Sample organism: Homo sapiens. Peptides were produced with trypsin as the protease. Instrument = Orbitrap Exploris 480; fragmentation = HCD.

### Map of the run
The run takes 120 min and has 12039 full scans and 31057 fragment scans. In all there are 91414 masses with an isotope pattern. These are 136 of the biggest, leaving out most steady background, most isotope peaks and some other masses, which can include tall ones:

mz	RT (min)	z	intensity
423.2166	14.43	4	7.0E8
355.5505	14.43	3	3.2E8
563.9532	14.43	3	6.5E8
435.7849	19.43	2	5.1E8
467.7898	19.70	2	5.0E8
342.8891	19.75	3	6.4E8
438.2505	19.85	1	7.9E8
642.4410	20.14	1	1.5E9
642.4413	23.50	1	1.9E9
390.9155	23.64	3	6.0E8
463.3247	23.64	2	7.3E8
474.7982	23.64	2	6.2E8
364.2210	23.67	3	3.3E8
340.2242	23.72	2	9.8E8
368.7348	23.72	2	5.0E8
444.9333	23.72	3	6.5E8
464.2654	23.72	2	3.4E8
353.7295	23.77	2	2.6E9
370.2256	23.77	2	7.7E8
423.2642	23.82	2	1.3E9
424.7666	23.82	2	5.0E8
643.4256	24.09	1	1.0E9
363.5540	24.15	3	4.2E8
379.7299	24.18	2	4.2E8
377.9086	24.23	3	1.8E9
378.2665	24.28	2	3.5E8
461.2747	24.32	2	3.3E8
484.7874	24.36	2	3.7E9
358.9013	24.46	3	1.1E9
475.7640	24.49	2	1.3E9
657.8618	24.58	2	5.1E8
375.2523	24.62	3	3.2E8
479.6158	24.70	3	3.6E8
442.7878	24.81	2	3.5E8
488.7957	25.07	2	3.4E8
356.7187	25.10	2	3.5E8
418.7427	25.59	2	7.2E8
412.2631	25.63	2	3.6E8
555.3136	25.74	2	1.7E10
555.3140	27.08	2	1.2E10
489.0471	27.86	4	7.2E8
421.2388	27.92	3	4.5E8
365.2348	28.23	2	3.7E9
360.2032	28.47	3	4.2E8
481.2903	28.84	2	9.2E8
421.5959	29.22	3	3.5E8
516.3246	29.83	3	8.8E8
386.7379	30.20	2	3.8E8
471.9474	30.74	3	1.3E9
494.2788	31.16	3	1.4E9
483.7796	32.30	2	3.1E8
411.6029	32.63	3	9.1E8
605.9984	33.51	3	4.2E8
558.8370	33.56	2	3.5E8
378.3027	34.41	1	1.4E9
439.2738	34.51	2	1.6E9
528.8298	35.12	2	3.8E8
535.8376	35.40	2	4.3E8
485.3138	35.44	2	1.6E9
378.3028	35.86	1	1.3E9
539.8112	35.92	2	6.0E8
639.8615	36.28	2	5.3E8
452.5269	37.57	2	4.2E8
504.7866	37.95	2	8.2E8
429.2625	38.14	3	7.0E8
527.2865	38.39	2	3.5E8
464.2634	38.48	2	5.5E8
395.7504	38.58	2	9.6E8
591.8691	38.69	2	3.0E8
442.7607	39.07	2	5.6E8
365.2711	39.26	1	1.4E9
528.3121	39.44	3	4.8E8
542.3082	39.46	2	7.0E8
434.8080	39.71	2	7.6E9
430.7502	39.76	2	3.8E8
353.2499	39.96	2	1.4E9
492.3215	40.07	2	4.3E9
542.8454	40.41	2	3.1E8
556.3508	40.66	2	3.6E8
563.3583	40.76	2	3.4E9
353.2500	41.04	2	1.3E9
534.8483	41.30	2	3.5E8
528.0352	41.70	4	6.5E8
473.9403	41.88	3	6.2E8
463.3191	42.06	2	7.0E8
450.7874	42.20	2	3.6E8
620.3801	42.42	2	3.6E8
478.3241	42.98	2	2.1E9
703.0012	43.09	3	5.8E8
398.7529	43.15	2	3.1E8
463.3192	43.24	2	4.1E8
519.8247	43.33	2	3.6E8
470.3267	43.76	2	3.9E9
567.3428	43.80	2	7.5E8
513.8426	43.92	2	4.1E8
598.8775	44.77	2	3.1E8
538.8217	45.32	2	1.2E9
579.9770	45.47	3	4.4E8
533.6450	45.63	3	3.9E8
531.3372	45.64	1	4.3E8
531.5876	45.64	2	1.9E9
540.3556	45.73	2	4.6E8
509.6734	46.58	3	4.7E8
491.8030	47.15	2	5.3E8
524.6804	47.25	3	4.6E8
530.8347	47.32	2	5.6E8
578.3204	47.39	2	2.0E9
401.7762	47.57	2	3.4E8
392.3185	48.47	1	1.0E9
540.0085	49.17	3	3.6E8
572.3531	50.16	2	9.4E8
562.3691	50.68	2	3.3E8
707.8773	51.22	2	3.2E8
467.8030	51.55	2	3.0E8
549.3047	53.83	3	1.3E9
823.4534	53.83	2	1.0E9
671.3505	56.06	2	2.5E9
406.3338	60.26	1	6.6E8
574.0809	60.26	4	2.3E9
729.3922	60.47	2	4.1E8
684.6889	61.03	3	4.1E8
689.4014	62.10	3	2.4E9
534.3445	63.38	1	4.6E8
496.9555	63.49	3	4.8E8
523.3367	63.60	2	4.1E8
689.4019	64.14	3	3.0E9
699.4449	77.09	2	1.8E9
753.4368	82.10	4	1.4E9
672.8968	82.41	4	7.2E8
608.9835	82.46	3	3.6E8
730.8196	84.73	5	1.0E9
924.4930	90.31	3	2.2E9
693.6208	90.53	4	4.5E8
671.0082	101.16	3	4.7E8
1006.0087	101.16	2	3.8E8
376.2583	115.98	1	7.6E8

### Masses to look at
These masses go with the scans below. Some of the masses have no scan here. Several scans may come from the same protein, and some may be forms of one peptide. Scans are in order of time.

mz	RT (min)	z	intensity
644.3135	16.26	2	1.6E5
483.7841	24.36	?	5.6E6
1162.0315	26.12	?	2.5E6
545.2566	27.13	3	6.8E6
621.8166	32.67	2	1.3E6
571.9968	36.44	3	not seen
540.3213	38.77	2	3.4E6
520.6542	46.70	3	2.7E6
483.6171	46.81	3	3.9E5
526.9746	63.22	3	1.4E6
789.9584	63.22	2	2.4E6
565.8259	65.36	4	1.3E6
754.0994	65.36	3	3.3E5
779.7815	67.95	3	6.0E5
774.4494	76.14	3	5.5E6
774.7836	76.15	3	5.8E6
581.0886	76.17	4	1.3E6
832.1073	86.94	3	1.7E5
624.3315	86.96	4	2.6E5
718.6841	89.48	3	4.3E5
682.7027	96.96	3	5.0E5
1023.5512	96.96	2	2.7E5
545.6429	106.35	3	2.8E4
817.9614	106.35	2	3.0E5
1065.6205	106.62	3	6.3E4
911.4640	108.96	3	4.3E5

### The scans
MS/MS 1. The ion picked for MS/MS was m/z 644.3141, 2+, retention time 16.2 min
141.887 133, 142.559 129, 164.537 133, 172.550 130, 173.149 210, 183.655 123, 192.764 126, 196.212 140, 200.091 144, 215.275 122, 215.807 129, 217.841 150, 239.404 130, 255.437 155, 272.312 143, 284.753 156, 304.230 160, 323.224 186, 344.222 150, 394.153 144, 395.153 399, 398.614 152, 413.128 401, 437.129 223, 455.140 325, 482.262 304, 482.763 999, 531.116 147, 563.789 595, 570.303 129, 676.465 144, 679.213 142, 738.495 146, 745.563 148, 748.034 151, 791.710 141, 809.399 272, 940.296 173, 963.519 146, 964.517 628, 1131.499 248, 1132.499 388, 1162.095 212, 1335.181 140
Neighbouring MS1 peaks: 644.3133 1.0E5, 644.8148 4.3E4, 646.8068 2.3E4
Sequence: none found

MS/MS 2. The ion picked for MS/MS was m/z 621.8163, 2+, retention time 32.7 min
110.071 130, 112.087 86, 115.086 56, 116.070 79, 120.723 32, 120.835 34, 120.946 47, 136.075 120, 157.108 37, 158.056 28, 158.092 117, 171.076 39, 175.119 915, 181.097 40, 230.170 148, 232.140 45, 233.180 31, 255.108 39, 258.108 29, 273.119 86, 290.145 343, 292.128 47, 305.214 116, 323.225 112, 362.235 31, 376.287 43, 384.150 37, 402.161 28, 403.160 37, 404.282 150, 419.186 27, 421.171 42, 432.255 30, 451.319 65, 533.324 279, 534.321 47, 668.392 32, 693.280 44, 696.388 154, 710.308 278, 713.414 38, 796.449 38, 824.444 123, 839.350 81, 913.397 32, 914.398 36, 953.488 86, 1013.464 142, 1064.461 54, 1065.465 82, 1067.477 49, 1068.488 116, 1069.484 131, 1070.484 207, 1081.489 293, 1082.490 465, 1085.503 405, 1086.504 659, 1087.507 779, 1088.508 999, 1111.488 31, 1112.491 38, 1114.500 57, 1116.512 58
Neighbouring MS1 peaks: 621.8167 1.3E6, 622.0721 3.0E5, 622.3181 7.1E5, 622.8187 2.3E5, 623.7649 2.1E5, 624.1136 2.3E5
Sequence: [TMTpro]-VEYQEDR
Confidence: 99%
Protein: Adenylyl cyclase-associated protein 2 (CAP2, P40123)
Fragment annotation:
- imm R-NH3, 112.087
- imm Y, 136.075
- y1-H2O, 157.108
- y1-NH3, 158.092
- y1, 175.119
- y2-NH3, 273.119
- y2, 290.145
- intact tag, 305.214
- a1, 376.287
- y3-NH3, 402.161
- int. EYQ-H2O, 403.160
- b1, 404.282
- y3, 419.186
- int. EYQ, 421.171
- b2, 533.324
- a3, 668.392
- y5-NH3, 693.280
- b3, 696.388
- y5, 710.308
- a4, 796.449
- b4, 824.444
- y6, 839.350
- b5, 953.488

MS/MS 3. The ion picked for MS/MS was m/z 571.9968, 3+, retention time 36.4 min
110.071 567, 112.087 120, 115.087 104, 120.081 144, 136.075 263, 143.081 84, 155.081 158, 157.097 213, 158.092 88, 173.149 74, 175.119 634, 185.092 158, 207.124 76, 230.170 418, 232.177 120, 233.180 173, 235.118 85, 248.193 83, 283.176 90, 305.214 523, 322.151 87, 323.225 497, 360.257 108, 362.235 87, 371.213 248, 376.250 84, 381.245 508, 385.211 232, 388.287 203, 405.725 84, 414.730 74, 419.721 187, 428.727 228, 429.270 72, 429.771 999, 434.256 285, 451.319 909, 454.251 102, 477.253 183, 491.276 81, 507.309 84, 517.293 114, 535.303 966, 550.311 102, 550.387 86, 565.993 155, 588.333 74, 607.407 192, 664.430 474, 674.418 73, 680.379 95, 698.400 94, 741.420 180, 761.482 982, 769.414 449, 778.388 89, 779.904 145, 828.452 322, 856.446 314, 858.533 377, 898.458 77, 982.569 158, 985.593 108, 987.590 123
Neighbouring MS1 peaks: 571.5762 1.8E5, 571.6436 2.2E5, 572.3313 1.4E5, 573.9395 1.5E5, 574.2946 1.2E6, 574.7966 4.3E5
Sequence: [TMTpro]-ETPHSPPGGVK[TMTpro]
Confidence: 99%
Protein: CapZ-interacting protein (RCSD1, Q6JBY9)
Fragment annotation:
- imm H, 110.071
- int. PG, 155.081
- int. GV, 157.097
- int. SP, 185.092
- int. PH-CO, 207.124
- int. PH, 235.118
- intact tag, 305.214
- int. PHS, 322.151
- y5^2, 381.245
- b4^2, 385.211
- b5-H2O^2, 419.721
- b5^2, 428.727
- y6^2, 429.771
- b1, 434.256
- y1, 451.319
- b6^2, 477.253
- a2, 507.309
- b2-H2O, 517.293
- b2, 535.303
- y2, 550.387
- precursor-H2O^3, 565.993
- y3, 607.407
- y4, 664.430
- a4, 741.420
- y5, 761.482
- b4, 769.414
- a5, 828.452
- b5, 856.446
- y6, 858.533

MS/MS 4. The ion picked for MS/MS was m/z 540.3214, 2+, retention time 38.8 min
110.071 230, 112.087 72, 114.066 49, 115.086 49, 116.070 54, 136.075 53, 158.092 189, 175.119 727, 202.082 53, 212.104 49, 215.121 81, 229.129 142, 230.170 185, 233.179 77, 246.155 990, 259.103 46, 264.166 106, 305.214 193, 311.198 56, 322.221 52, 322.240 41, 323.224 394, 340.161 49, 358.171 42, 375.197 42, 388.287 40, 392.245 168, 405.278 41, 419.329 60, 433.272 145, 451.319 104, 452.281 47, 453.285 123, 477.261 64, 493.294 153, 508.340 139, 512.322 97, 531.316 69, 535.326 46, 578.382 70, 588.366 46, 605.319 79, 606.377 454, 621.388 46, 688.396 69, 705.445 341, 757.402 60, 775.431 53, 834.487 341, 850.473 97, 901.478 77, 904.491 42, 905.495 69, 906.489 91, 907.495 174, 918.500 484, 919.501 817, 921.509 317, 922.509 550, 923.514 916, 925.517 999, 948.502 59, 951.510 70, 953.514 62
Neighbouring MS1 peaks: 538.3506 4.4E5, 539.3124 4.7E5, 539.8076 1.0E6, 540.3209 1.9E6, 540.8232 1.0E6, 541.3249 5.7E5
Sequence: [TMTpro]-STLVEAR
Confidence: 99%
Protein: Starch-binding domain-containing protein 1 (STBD1, O95210) (or a close relative)
Fragment annotation:
- imm R-NH3, 112.087
- y1-NH3, 158.092
- y1, 175.119
- y2-NH3, 229.129
- y2, 246.155
- intact tag, 305.214
- y3-NH3, 358.171
- y3, 375.197
- b1, 392.245
- b2, 493.294
- precursor-H2O^2, 531.316
- a3, 578.382
- b3-H2O, 588.366
- b3, 606.377
- y6, 688.396
- b4, 705.445
- b5, 834.487

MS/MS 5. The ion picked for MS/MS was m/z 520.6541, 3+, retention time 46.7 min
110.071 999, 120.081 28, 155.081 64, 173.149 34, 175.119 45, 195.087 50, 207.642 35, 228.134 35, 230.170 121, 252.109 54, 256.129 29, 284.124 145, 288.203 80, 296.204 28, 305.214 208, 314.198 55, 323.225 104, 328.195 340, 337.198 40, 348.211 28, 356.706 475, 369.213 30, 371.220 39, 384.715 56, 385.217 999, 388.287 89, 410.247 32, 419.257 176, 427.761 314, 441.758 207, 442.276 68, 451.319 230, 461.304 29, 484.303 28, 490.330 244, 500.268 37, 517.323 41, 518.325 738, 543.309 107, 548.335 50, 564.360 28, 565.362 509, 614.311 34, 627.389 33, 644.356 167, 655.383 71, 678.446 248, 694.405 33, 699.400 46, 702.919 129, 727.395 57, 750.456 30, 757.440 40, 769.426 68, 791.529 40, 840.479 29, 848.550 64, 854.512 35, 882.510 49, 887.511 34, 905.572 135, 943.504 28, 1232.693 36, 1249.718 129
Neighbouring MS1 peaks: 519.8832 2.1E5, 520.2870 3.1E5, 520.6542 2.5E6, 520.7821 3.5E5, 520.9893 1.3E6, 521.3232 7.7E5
Sequence: [TMTpro]-LFRHHNK[TMTpro]
Confidence: 60%
Other contenders: other [40%]
Protein: Dedicator of cytokinesis protein 6 (DOCK6, Q96HP0) (or a close relative), if the peptide is right
Fragment annotation:
- imm H, 110.071
- imm F, 120.081
- intact tag, 305.214
- y1, 451.319
- y2-NH3, 548.335
- b2, 565.362

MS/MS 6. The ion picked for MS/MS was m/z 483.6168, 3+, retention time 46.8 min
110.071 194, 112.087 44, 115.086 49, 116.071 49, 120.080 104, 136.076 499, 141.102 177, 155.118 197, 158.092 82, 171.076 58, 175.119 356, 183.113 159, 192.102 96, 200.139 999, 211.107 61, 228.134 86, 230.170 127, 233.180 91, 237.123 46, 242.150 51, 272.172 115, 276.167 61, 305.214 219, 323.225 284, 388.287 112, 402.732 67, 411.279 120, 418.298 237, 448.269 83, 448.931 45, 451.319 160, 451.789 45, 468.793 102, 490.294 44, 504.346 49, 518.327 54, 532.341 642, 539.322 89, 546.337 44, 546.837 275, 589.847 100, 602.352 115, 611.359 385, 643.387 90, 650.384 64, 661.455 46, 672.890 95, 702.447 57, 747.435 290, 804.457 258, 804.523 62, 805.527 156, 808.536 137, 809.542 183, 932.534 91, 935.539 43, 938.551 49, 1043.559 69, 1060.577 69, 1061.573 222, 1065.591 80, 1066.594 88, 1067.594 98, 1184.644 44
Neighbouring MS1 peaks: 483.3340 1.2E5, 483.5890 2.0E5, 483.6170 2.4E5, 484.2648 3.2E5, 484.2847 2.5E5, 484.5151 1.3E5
Sequence: NIEGVDK[TMTpro]LTR
Confidence: 99%
Protein: Protein phosphatase 1 regulatory subunit 7 (PPP1R7, Q15435)
Fragment annotation:
- imm R-NH3, 112.087
- y1-NH3, 158.092
- y1, 175.119
- a2, 200.139
- b2-NH3, 211.107
- b2, 228.134
- y2, 276.167
- intact tag, 305.214
- y4^2, 411.279
- y5^2, 468.793
- y6^2, 518.327
- y7^2, 546.837
- y8-H2O^2, 602.352
- y8^2, 611.359
- y4-NH3, 804.523
- b7-NH3, 1043.559

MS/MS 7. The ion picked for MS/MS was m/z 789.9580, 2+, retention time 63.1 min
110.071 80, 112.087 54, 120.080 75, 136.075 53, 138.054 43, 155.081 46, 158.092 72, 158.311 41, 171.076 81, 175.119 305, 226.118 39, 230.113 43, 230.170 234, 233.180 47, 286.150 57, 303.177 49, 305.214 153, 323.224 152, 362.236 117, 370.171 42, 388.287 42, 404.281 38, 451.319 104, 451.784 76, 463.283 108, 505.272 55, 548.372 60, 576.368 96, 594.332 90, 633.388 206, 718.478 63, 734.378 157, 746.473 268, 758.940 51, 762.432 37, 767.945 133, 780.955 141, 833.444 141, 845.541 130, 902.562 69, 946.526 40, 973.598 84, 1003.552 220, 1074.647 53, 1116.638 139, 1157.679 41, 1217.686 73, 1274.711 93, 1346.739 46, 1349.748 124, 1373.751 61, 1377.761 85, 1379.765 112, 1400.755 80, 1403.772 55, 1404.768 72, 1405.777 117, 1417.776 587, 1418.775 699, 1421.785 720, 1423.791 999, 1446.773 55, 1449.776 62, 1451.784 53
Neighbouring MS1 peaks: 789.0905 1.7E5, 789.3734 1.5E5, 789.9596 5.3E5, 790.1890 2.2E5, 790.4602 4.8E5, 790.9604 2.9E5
Sequence: [TMTpro]-GTLGIVGATTTQR
Confidence: 99%
Protein: Periostin (POSTN, Q15063)
Fragment annotation:
- imm R-NH3, 112.087
- y1-NH3, 158.092
- y1, 175.119
- int. GAT, 230.113
- y2-NH3, 286.150
- y2, 303.177
- intact tag, 305.214
- b1, 362.236
- b2, 463.283
- y4, 505.272
- a3, 548.372
- b3, 576.368
- b4, 633.388
- a5, 718.478
- y7, 734.378
- b5, 746.473
- precursor-H2O^2, 780.955
- y8, 833.444
- b6, 845.541
- b7, 902.562
- y9, 946.526
- b8, 973.598
- y10, 1003.552
- b9, 1074.647
- y11, 1116.638
- b10-H2O, 1157.679
- y12, 1217.686

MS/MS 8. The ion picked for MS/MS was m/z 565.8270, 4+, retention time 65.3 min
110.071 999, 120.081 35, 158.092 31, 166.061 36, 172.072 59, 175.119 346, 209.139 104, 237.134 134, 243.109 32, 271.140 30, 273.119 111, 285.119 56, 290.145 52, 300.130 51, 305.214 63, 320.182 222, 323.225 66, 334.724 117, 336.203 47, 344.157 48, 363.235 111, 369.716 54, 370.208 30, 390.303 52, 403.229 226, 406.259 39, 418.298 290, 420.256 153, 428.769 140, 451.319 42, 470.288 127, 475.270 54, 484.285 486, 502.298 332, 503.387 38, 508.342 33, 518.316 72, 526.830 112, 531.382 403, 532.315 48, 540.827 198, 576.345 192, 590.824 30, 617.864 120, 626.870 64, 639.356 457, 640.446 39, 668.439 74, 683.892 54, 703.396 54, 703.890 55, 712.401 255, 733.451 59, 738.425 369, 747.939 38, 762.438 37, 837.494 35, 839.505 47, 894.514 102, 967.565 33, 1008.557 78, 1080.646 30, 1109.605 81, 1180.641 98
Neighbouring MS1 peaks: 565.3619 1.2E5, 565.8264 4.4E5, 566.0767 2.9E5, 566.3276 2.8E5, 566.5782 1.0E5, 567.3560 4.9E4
Sequence: [TMTpro]-IIHGNQIATNGVVHVIDR
Confidence: 99%
Protein: Periostin (POSTN, Q15063)
Fragment annotation:
- imm H, 110.071
- y1-NH3, 158.092
- int. GN, 172.072
- y1, 175.119
- int. VH-CO, 209.139
- int. VH, 237.134
- int. NQ, 243.109
- int. NGV, 271.140
- y2-NH3, 273.119
- y2, 290.145
- int. GNQ, 300.130
- intact tag, 305.214
- y5^2, 320.182
- b3^2, 334.724
- int. VVH, 336.203
- int. ATNG, 344.157
- b4^2, 363.235
- y6^2, 369.716
- int. NGVV, 370.208
- a1, 390.303
- y3, 403.229
- b1, 418.298
- b5^2, 420.256
- b6^2, 484.285
- y4, 502.298
- a2, 503.387
- b2, 531.382
- b7-NH3^2, 532.315
- b7^2, 540.827
- b8^2, 576.345
- y11^2, 590.824
- b9-H2O^2, 617.864
- b9^2, 626.870
- y5, 639.356
- a3, 640.446
- b3, 668.439
- b10^2, 683.892
- b11-H2O^2, 703.396
- b11-NH3^2, 703.890
- b11^2, 712.401
- y6, 738.425
- y7, 837.494
- b5, 839.505
- y8, 894.514
- b6, 967.565
- y9, 1008.557
- b7, 1080.646
- y10, 1109.605
- y11, 1180.641

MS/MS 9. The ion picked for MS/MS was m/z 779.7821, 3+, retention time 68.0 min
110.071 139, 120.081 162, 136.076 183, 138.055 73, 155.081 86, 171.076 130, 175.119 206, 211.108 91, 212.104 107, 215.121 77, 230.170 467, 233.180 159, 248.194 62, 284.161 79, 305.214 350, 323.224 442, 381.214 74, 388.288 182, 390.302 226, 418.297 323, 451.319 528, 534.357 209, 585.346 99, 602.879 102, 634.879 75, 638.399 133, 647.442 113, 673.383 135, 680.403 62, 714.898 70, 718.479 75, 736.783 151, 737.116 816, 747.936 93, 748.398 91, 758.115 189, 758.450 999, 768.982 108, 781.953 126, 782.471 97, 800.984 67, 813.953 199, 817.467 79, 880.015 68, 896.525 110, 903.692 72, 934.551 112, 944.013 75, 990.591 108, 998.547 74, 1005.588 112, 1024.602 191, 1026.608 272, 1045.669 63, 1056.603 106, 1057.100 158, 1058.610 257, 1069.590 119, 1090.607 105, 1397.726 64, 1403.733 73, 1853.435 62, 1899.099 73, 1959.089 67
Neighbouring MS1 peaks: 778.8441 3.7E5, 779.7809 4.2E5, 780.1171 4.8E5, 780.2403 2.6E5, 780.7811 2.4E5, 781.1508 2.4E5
Sequence: [TMTpro]-IM[Oxidation]GDK[TMTpro]VASEALM[Oxidation]K[TMTpro]
Confidence: 99%
Protein: Periostin (POSTN, Q15063)
Fragment annotation:
- intact tag, 305.214
- a1, 390.302
- b1, 418.297
- y1, 451.319
- y2-CH4SO, 534.357
- b5^2, 585.346
- b6^2, 634.879
- y3-CH4SO, 647.442
- b4-CH4SO, 673.383
- y4-CH4SO, 718.479
- precursor-CH4SO^3, 758.450
- y9-CH4SO^2, 768.982
- y4, 782.471
- y9^2, 800.984
- b10^2, 813.953
- y6-CH4SO, 934.551
- b12^2, 944.013
- y6, 998.547
- y7-CH4SO, 1005.588
- y7, 1069.590

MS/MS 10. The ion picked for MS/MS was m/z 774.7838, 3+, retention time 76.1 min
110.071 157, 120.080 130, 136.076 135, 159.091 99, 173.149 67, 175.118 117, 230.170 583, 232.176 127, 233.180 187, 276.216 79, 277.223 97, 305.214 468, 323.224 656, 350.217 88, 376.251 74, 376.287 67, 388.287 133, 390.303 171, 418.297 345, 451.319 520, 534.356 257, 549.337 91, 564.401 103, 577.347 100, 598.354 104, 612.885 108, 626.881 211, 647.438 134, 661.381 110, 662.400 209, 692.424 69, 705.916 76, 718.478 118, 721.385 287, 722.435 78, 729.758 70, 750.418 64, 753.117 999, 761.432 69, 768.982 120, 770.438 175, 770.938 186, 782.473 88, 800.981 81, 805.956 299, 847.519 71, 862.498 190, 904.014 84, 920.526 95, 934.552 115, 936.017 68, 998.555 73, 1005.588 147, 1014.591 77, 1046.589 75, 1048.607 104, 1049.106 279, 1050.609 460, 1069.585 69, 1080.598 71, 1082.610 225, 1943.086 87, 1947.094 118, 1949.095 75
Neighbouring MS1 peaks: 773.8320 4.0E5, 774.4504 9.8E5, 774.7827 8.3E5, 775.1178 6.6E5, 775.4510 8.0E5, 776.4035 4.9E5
Sequence: [TMTpro]-IMGDK[TMTpro]VASEALM[Oxidation]K[TMTpro] via the M+1 peak
Confidence: 99%
Protein: Periostin (POSTN, Q15063)
Fragment annotation:
- intact tag, 305.214
- a1, 390.303
- b1, 418.297
- y1, 451.319
- y2-CH4SO, 534.356
- b2, 549.337
- b5^2, 577.347
- y2, 598.354
- b6^2, 626.881
- y3-CH4SO, 647.438
- b7^2, 662.400
- b8^2, 705.916
- y4-CH4SO, 718.478
- b4, 721.385
- precursor-CH4SO^3, 753.117
- b9-H2O^2, 761.432
- y9-CH4SO^2, 768.982
- b9^2, 770.438
- b9^2+i, 770.938
- y4, 782.473
- y9^2, 800.981
- b10^2, 805.956
- y5-CH4SO, 847.519
- b11^2, 862.498
- y6-CH4SO, 934.552
- b12^2, 936.017
- y6, 998.555
- y7-CH4SO, 1005.588
- y7, 1069.585

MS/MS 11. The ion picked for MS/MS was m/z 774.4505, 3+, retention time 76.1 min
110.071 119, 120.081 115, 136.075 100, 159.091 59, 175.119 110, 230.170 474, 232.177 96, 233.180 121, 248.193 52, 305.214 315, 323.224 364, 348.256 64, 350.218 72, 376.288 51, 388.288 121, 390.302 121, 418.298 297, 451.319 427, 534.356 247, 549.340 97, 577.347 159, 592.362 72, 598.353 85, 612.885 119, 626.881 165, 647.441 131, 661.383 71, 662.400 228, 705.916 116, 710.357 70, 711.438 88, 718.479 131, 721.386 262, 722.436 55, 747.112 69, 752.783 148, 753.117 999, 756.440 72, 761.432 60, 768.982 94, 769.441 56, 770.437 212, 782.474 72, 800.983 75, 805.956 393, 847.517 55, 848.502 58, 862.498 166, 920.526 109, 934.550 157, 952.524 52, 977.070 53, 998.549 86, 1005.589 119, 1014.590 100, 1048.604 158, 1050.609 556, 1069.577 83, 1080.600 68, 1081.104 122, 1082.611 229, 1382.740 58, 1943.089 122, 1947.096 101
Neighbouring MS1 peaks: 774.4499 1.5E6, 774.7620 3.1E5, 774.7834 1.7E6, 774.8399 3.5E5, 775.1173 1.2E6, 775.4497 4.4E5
Relative to scan 9, this peptide measures about 15.99 Da lighter. Shared peaks include scan 9's b1, y1, y4, y6, y7 and y9^2. Shifted by that mass, divided by the ion's charge: that scan's b5^2 to 577.347, b6^2 to 626.881, b10^2 to 805.956.
Sequence: [TMTpro]-IMGDK[TMTpro]VASEALM[Oxidation]K[TMTpro]
Confidence: 99%
Protein: Periostin (POSTN, Q15063)
Fragment annotation:
- intact tag, 305.214
- a1, 390.302
- b1, 418.298
- y1, 451.319
- y2-CH4SO, 534.356
- b2, 549.340
- b5^2, 577.347
- y2, 598.353
- b6^2, 626.881
- y3-CH4SO, 647.441
- b7^2, 662.400
- b8^2, 705.916
- y3, 711.438
- y4-CH4SO, 718.479
- b4, 721.386
- precursor-CH4SO^3, 753.117
- b9-H2O^2, 761.432
- y9-CH4SO^2, 768.982
- b9^2, 770.437
- y4, 782.474
- y9^2, 800.983
- b10^2, 805.956
- y5-CH4SO, 847.517
- b11^2, 862.498
- y12-CH4SO^2, 920.526
- y6-CH4SO, 934.550
- y12^2, 952.524
- y6, 998.549
- y7-CH4SO, 1005.589
- y7, 1069.577

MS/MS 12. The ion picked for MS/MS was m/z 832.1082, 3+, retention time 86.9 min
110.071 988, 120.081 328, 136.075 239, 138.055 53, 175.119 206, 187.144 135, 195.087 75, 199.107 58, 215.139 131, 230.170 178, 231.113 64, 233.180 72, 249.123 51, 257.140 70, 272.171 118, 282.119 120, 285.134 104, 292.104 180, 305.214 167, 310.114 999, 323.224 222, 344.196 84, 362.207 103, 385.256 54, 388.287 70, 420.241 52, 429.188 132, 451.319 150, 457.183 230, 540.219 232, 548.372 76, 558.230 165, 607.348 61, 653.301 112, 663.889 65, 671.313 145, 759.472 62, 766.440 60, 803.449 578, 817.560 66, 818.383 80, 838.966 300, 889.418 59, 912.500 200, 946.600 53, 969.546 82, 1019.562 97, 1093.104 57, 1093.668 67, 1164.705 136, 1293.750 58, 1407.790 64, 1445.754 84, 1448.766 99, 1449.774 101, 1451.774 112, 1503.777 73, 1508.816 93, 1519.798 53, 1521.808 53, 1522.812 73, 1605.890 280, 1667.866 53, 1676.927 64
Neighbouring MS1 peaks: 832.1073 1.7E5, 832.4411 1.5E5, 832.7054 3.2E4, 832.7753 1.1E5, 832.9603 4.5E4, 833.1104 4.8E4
Sequence: DGHFTLFAPTNEAFEK[TMTpro]LPR
Confidence: 99%
Protein: Periostin (POSTN, Q15063)
Fragment annotation:
- imm H, 110.071
- imm F, 120.081
- y1, 175.119
- int. TL-CO, 187.144
- int. GH, 195.087
- int. PT, 199.107
- int. TL, 215.139
- int. FT-H2O, 231.113
- int. FT, 249.123
- int. HF-CO, 257.140
- y2, 272.171
- a3, 282.119
- int. HF, 285.134
- b3-H2O, 292.104
- intact tag, 305.214
- b3, 310.114
- int. FTL-H2O, 344.196
- int. FTL, 362.207
- y3, 385.256
- a4, 429.188
- b4, 457.183
- b5-H2O, 540.219
- b5, 558.230
- b6-H2O, 653.301
- b6, 671.313
- y11^2, 803.449
- y4, 817.560
- b7, 818.383
- y12^2, 838.966
- b8, 889.418
- y13^2, 912.500
- y5, 946.600
- y15^2, 1019.562
- y16^2, 1093.104
- y6, 1093.668
- y7, 1164.705
- y8, 1293.750
- y9, 1407.790
- y11, 1605.890
- y12, 1676.927

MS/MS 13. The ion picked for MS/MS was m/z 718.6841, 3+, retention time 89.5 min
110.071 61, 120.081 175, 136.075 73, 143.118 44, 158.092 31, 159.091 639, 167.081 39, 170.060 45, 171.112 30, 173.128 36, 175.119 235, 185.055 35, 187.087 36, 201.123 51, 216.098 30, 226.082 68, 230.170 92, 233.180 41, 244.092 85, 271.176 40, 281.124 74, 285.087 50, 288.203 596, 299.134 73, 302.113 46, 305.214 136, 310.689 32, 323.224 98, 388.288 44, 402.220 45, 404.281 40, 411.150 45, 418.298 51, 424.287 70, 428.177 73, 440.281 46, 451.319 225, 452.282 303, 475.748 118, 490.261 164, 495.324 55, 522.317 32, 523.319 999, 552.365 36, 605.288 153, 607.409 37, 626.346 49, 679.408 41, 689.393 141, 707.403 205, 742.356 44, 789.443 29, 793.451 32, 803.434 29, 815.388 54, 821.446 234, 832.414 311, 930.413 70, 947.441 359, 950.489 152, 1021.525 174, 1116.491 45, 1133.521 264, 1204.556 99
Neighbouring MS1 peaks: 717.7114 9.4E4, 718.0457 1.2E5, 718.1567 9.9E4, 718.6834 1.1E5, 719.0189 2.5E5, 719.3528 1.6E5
Sequence: [TMTpro]-FAPSNEAWDNLDSDIR
Confidence: 99%
Protein: Periostin (POSTN, Q15063)
Fragment annotation:
- imm F, 120.081
- y1-NH3, 158.092
- imm W, 159.091
- y1, 175.119
- int. NE-CO, 216.098
- int. NE-H2O, 226.082
- int. NE, 244.092
- y2-NH3, 271.176
- int. PSN-H2O, 281.124
- y2, 288.203
- int. PSN, 299.134
- int. WD, 302.113
- intact tag, 305.214
- a1, 424.287
- int. PSNE, 428.177
- b1, 452.282
- y4, 490.261
- a2, 495.324
- b2, 523.319
- y5, 605.288
- a4, 679.408
- b4-H2O, 689.393
- b4, 707.403
- a5, 793.451
- b5-H2O, 803.434
- y7-NH3, 815.388
- b5, 821.446
- y7, 832.414
- y8-NH3, 930.413
- y8, 947.441
- b6, 950.489
- b7, 1021.525
- y9-NH3, 1116.491
- y9, 1133.521
- y10, 1204.556

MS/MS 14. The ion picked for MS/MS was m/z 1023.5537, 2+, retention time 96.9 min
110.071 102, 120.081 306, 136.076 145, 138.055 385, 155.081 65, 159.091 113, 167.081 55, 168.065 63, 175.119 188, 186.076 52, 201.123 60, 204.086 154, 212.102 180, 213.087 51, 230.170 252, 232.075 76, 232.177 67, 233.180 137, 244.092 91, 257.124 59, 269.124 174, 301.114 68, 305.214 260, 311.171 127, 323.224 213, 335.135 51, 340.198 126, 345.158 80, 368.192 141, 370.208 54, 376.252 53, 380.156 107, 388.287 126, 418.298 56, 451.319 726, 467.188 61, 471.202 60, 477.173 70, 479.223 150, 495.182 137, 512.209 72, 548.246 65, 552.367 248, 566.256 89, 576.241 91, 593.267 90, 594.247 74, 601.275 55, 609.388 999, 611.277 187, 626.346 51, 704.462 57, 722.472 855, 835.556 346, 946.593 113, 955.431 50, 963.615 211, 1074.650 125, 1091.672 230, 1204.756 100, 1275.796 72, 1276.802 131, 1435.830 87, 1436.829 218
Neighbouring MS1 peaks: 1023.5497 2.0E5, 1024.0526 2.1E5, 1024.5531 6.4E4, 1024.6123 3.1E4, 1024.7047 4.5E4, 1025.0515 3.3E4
Sequence: DQGPNVC[Carbamidomethyl]ALQQILGTK[TMTpro]
Confidence: 99%
Protein: Periostin (POSTN, Q15063)
Fragment annotation:
- int. GP, 155.081
- int. PN, 212.102
- int. C[Carbamidomethyl]A, 232.075
- b2, 244.092
- int. QQ, 257.124
- int. GPN, 269.124
- b3, 301.114
- intact tag, 305.214
- int. PNV, 311.171
- int. C[Carbamidomethyl]AL, 345.158
- int. GPNV, 368.192
- int. LQQ, 370.208
- b4-H2O, 380.156
- y1, 451.319
- int. PNVC[Carbamidomethyl], 471.202
- b5-NH3, 495.182
- b5, 512.209
- y2, 552.367
- b6-H2O, 593.267
- b6-NH3, 594.247
- y3, 609.388
- b6, 611.277
- y4-H2O, 704.462
- y4, 722.472
- y5, 835.556
- y6-NH3, 946.593
- b9, 955.431
- y6, 963.615
- y7-NH3, 1074.650
- y7, 1091.672
- y8, 1204.756
- y9, 1275.796
- y10, 1435.830

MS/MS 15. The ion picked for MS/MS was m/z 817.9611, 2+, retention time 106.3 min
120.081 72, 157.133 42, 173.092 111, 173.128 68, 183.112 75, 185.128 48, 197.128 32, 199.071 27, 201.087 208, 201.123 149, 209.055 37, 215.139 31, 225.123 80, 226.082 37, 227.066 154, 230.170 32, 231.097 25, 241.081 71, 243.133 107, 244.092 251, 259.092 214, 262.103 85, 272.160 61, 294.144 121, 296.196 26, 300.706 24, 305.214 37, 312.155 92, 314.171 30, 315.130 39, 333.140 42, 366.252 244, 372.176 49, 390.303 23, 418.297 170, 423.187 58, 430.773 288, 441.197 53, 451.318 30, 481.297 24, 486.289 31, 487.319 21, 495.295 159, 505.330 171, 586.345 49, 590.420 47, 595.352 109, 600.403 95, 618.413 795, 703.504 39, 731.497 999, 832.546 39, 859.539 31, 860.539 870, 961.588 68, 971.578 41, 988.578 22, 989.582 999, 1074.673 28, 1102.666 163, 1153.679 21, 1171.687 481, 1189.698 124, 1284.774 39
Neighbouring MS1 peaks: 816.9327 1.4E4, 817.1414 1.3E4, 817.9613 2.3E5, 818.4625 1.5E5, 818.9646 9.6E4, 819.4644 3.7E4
Sequence: [TMTpro]-LSLLEELSLAEN
Confidence: 99%
Protein: Mimecan (OGN, P20774)
Fragment annotation:
- int. LA-CO, 157.133
- int. AE-CO, 173.092
- int. SL-CO, 173.128
- int. SL-H2O, 183.112
- int. LA, 185.128
- int. AE, 201.087
- int. SL, 201.123
- int. LE-CO, 215.139
- int. LE-H2O, 225.123
- int. EE-CO, 231.097
- int. EE-H2O, 241.081
- int. LE, 243.133
- y2-H2O, 244.092
- int. EE, 259.092
- y2, 262.103
- int. SLA, 272.160
- intact tag, 305.214
- int. LAE, 314.171
- y3-H2O, 315.130
- y3, 333.140
- int. LEE, 372.176
- a1, 390.303
- b1, 418.297
- b2-H2O, 487.319
- b2, 505.330
- a3, 590.420
- b3-H2O, 600.403
- b3, 618.413
- a4, 703.504
- b4, 731.497
- a5, 832.546
- b5, 860.539
- a6, 961.588
- b6-H2O, 971.578
- b6, 989.582
- a7, 1074.673
- b7, 1102.666
- b8-H2O, 1171.687
- b8, 1189.698
- b9-H2O, 1284.774

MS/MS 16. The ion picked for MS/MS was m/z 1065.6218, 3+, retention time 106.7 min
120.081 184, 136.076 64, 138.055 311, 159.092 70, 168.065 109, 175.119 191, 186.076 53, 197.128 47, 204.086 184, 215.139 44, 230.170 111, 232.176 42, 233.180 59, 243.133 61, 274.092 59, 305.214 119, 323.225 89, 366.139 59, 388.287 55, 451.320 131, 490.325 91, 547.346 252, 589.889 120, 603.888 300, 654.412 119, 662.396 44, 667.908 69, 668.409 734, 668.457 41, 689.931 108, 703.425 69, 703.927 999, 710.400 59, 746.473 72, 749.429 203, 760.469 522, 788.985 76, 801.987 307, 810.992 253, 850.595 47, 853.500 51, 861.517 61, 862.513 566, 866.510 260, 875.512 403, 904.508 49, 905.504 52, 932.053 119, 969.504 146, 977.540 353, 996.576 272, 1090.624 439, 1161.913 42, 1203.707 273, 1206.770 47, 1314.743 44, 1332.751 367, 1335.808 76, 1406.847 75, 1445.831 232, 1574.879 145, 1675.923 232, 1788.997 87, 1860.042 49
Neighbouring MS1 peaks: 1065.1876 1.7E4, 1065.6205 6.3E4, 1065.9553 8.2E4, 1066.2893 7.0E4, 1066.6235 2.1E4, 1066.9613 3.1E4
Sequence: [TMTpro]-K[TMTpro]IENLEALTELEILDISFNLLR
Confidence: 99%
Protein: Protein phosphatase 1 regulatory subunit 7 (PPP1R7, Q15435)
Fragment annotation:
- imm F, 120.081
- y1, 175.119
- int. LT-H2O, 197.128
- int. LT, 215.139
- int. IE, 243.133
- intact tag, 305.214
- b3^2, 490.325
- b4^2, 547.346
- b5^2, 603.888
- y5, 662.396
- b6^2, 668.409
- b7^2, 703.927
- y6, 749.429
- b8^2, 760.469
- b9-H2O^2, 801.987
- b9^2, 810.992
- b2, 850.595
- y7, 862.513
- b10-H2O^2, 866.510
- b10^2, 875.512
- b11^2, 932.053
- y8, 977.540
- b12^2, 996.576
- y9, 1090.624
- y10, 1203.707
- b5, 1206.770
- y11-H2O, 1314.743
- y11, 1332.751
- b6, 1335.808
- b7, 1406.847
- y12, 1445.831
- y13, 1574.879
- y14, 1675.923
- y15, 1788.997
- y16, 1860.042

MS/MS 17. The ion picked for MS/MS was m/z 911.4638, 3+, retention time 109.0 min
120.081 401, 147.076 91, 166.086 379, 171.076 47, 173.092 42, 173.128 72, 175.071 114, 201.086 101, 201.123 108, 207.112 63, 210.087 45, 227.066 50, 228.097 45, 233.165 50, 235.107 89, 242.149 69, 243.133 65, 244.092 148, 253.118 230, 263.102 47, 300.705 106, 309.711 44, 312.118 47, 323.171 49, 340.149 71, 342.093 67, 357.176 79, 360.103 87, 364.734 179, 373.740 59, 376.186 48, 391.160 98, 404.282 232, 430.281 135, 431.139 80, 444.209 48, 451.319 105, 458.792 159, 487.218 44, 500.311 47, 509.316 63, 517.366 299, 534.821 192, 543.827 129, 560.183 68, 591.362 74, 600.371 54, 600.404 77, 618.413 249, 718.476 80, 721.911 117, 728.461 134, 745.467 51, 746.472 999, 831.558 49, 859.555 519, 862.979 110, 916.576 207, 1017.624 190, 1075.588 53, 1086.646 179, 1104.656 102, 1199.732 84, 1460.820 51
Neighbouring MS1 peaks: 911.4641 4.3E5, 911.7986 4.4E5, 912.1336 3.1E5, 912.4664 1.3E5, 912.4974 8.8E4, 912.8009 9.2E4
Sequence: [TMTpro]-VLTQIGTSIQDFIEAEDDLSSF
Confidence: 99%
Protein: Periostin (POSTN, Q15063)
Fragment annotation:
- imm F, 120.081
- int. SS-CO, 147.076
- y1, 166.086
- int. EA-CO, 173.092
- int. SI-CO, 173.128
- int. SS, 175.071
- int. EA, 201.086
- int. SI, 201.123
- y2-H2O, 235.107
- int. QI, 242.149
- int. IE, 243.133
- int. QD, 244.092
- y2, 253.118
- int. DF, 263.102
- y3, 340.149
- int. EDD-H2O, 342.093
- int. IQD, 357.176
- int. EDD, 360.103
- int. DFI, 376.186
- int. QDF, 391.160
- b1, 404.282
- int. AEDD, 431.139
- int. SIQD, 444.209
- b2, 517.366
- b3-H2O, 600.404
- b3, 618.413
- a4, 718.476
- b4-H2O, 728.461
- b4, 746.472
- a5, 831.558
- b5, 859.555
- b6, 916.576
- b7, 1017.624
- b8-H2O, 1086.646
- b8, 1104.656
- b9-H2O, 1199.732
- b11, 1460.820

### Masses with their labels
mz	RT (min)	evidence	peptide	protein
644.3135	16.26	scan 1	unassigned	-
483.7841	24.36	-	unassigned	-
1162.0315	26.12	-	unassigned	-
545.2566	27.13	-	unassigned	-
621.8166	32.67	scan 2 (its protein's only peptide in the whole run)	[TMTpro]-VEYQEDR	CAP2 (rests on one peptide)
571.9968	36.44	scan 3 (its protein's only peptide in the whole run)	[TMTpro]-ETPHSPPGGVK[TMTpro]	RCSD1 (rests on one peptide)
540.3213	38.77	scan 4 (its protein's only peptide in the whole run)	[TMTpro]-STLVEAR	STBD1 (or a close relative) (rests on one peptide)
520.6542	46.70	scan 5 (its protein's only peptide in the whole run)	[TMTpro]-LFRHHNK[TMTpro] (uncertain)	DOCK6 (or a close relative), if the peptide is right (rests on one peptide)
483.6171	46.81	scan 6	NIEGVDK[TMTpro]LTR	PPP1R7
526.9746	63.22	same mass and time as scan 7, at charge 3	[TMTpro]-GTLGIVGATTTQR	POSTN
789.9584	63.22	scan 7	[TMTpro]-GTLGIVGATTTQR	POSTN
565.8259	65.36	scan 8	[TMTpro]-IIHGNQIATNGVVHVIDR	POSTN
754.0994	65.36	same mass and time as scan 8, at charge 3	[TMTpro]-IIHGNQIATNGVVHVIDR	POSTN
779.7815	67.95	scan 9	[TMTpro]-IM[Oxidation]GDK[TMTpro]VASEALM[Oxidation]K[TMTpro]	POSTN
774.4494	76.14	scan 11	[TMTpro]-IMGDK[TMTpro]VASEALM[Oxidation]K[TMTpro]	POSTN
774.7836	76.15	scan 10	[TMTpro]-IMGDK[TMTpro]VASEALM[Oxidation]K[TMTpro] via the M+1 peak	POSTN
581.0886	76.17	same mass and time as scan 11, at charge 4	[TMTpro]-IMGDK[TMTpro]VASEALM[Oxidation]K[TMTpro]	POSTN
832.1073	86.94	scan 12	DGHFTLFAPTNEAFEK[TMTpro]LPR	POSTN
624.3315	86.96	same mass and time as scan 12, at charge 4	DGHFTLFAPTNEAFEK[TMTpro]LPR	POSTN
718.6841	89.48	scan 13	[TMTpro]-FAPSNEAWDNLDSDIR	POSTN
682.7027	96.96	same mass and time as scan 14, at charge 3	DQGPNVC[Carbamidomethyl]ALQQILGTK[TMTpro]	POSTN
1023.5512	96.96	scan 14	DQGPNVC[Carbamidomethyl]ALQQILGTK[TMTpro]	POSTN
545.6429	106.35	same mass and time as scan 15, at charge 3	[TMTpro]-LSLLEELSLAEN	OGN
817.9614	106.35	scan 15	[TMTpro]-LSLLEELSLAEN	OGN
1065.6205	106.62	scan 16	[TMTpro]-K[TMTpro]IENLEALTELEILDISFNLLR	PPP1R7
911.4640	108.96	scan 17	[TMTpro]-VLTQIGTSIQDFIEAEDDLSSF	POSTN

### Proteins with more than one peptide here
- Scans 6 and 16: 2 peptides of Protein phosphatase 1 regulatory subunit 7 (PPP1R7, Q15435). These scans cover residues 134-165 of its 360 residues.
- Scans 7, 8, 9, 10, 11, 12, 13, 14 and 17: 7 peptides of Periostin (POSTN, Q15063). These scans cover residues 38-53, 103-115, 135-150, 211-250, 266-284 and 290-302 of its 836 residues.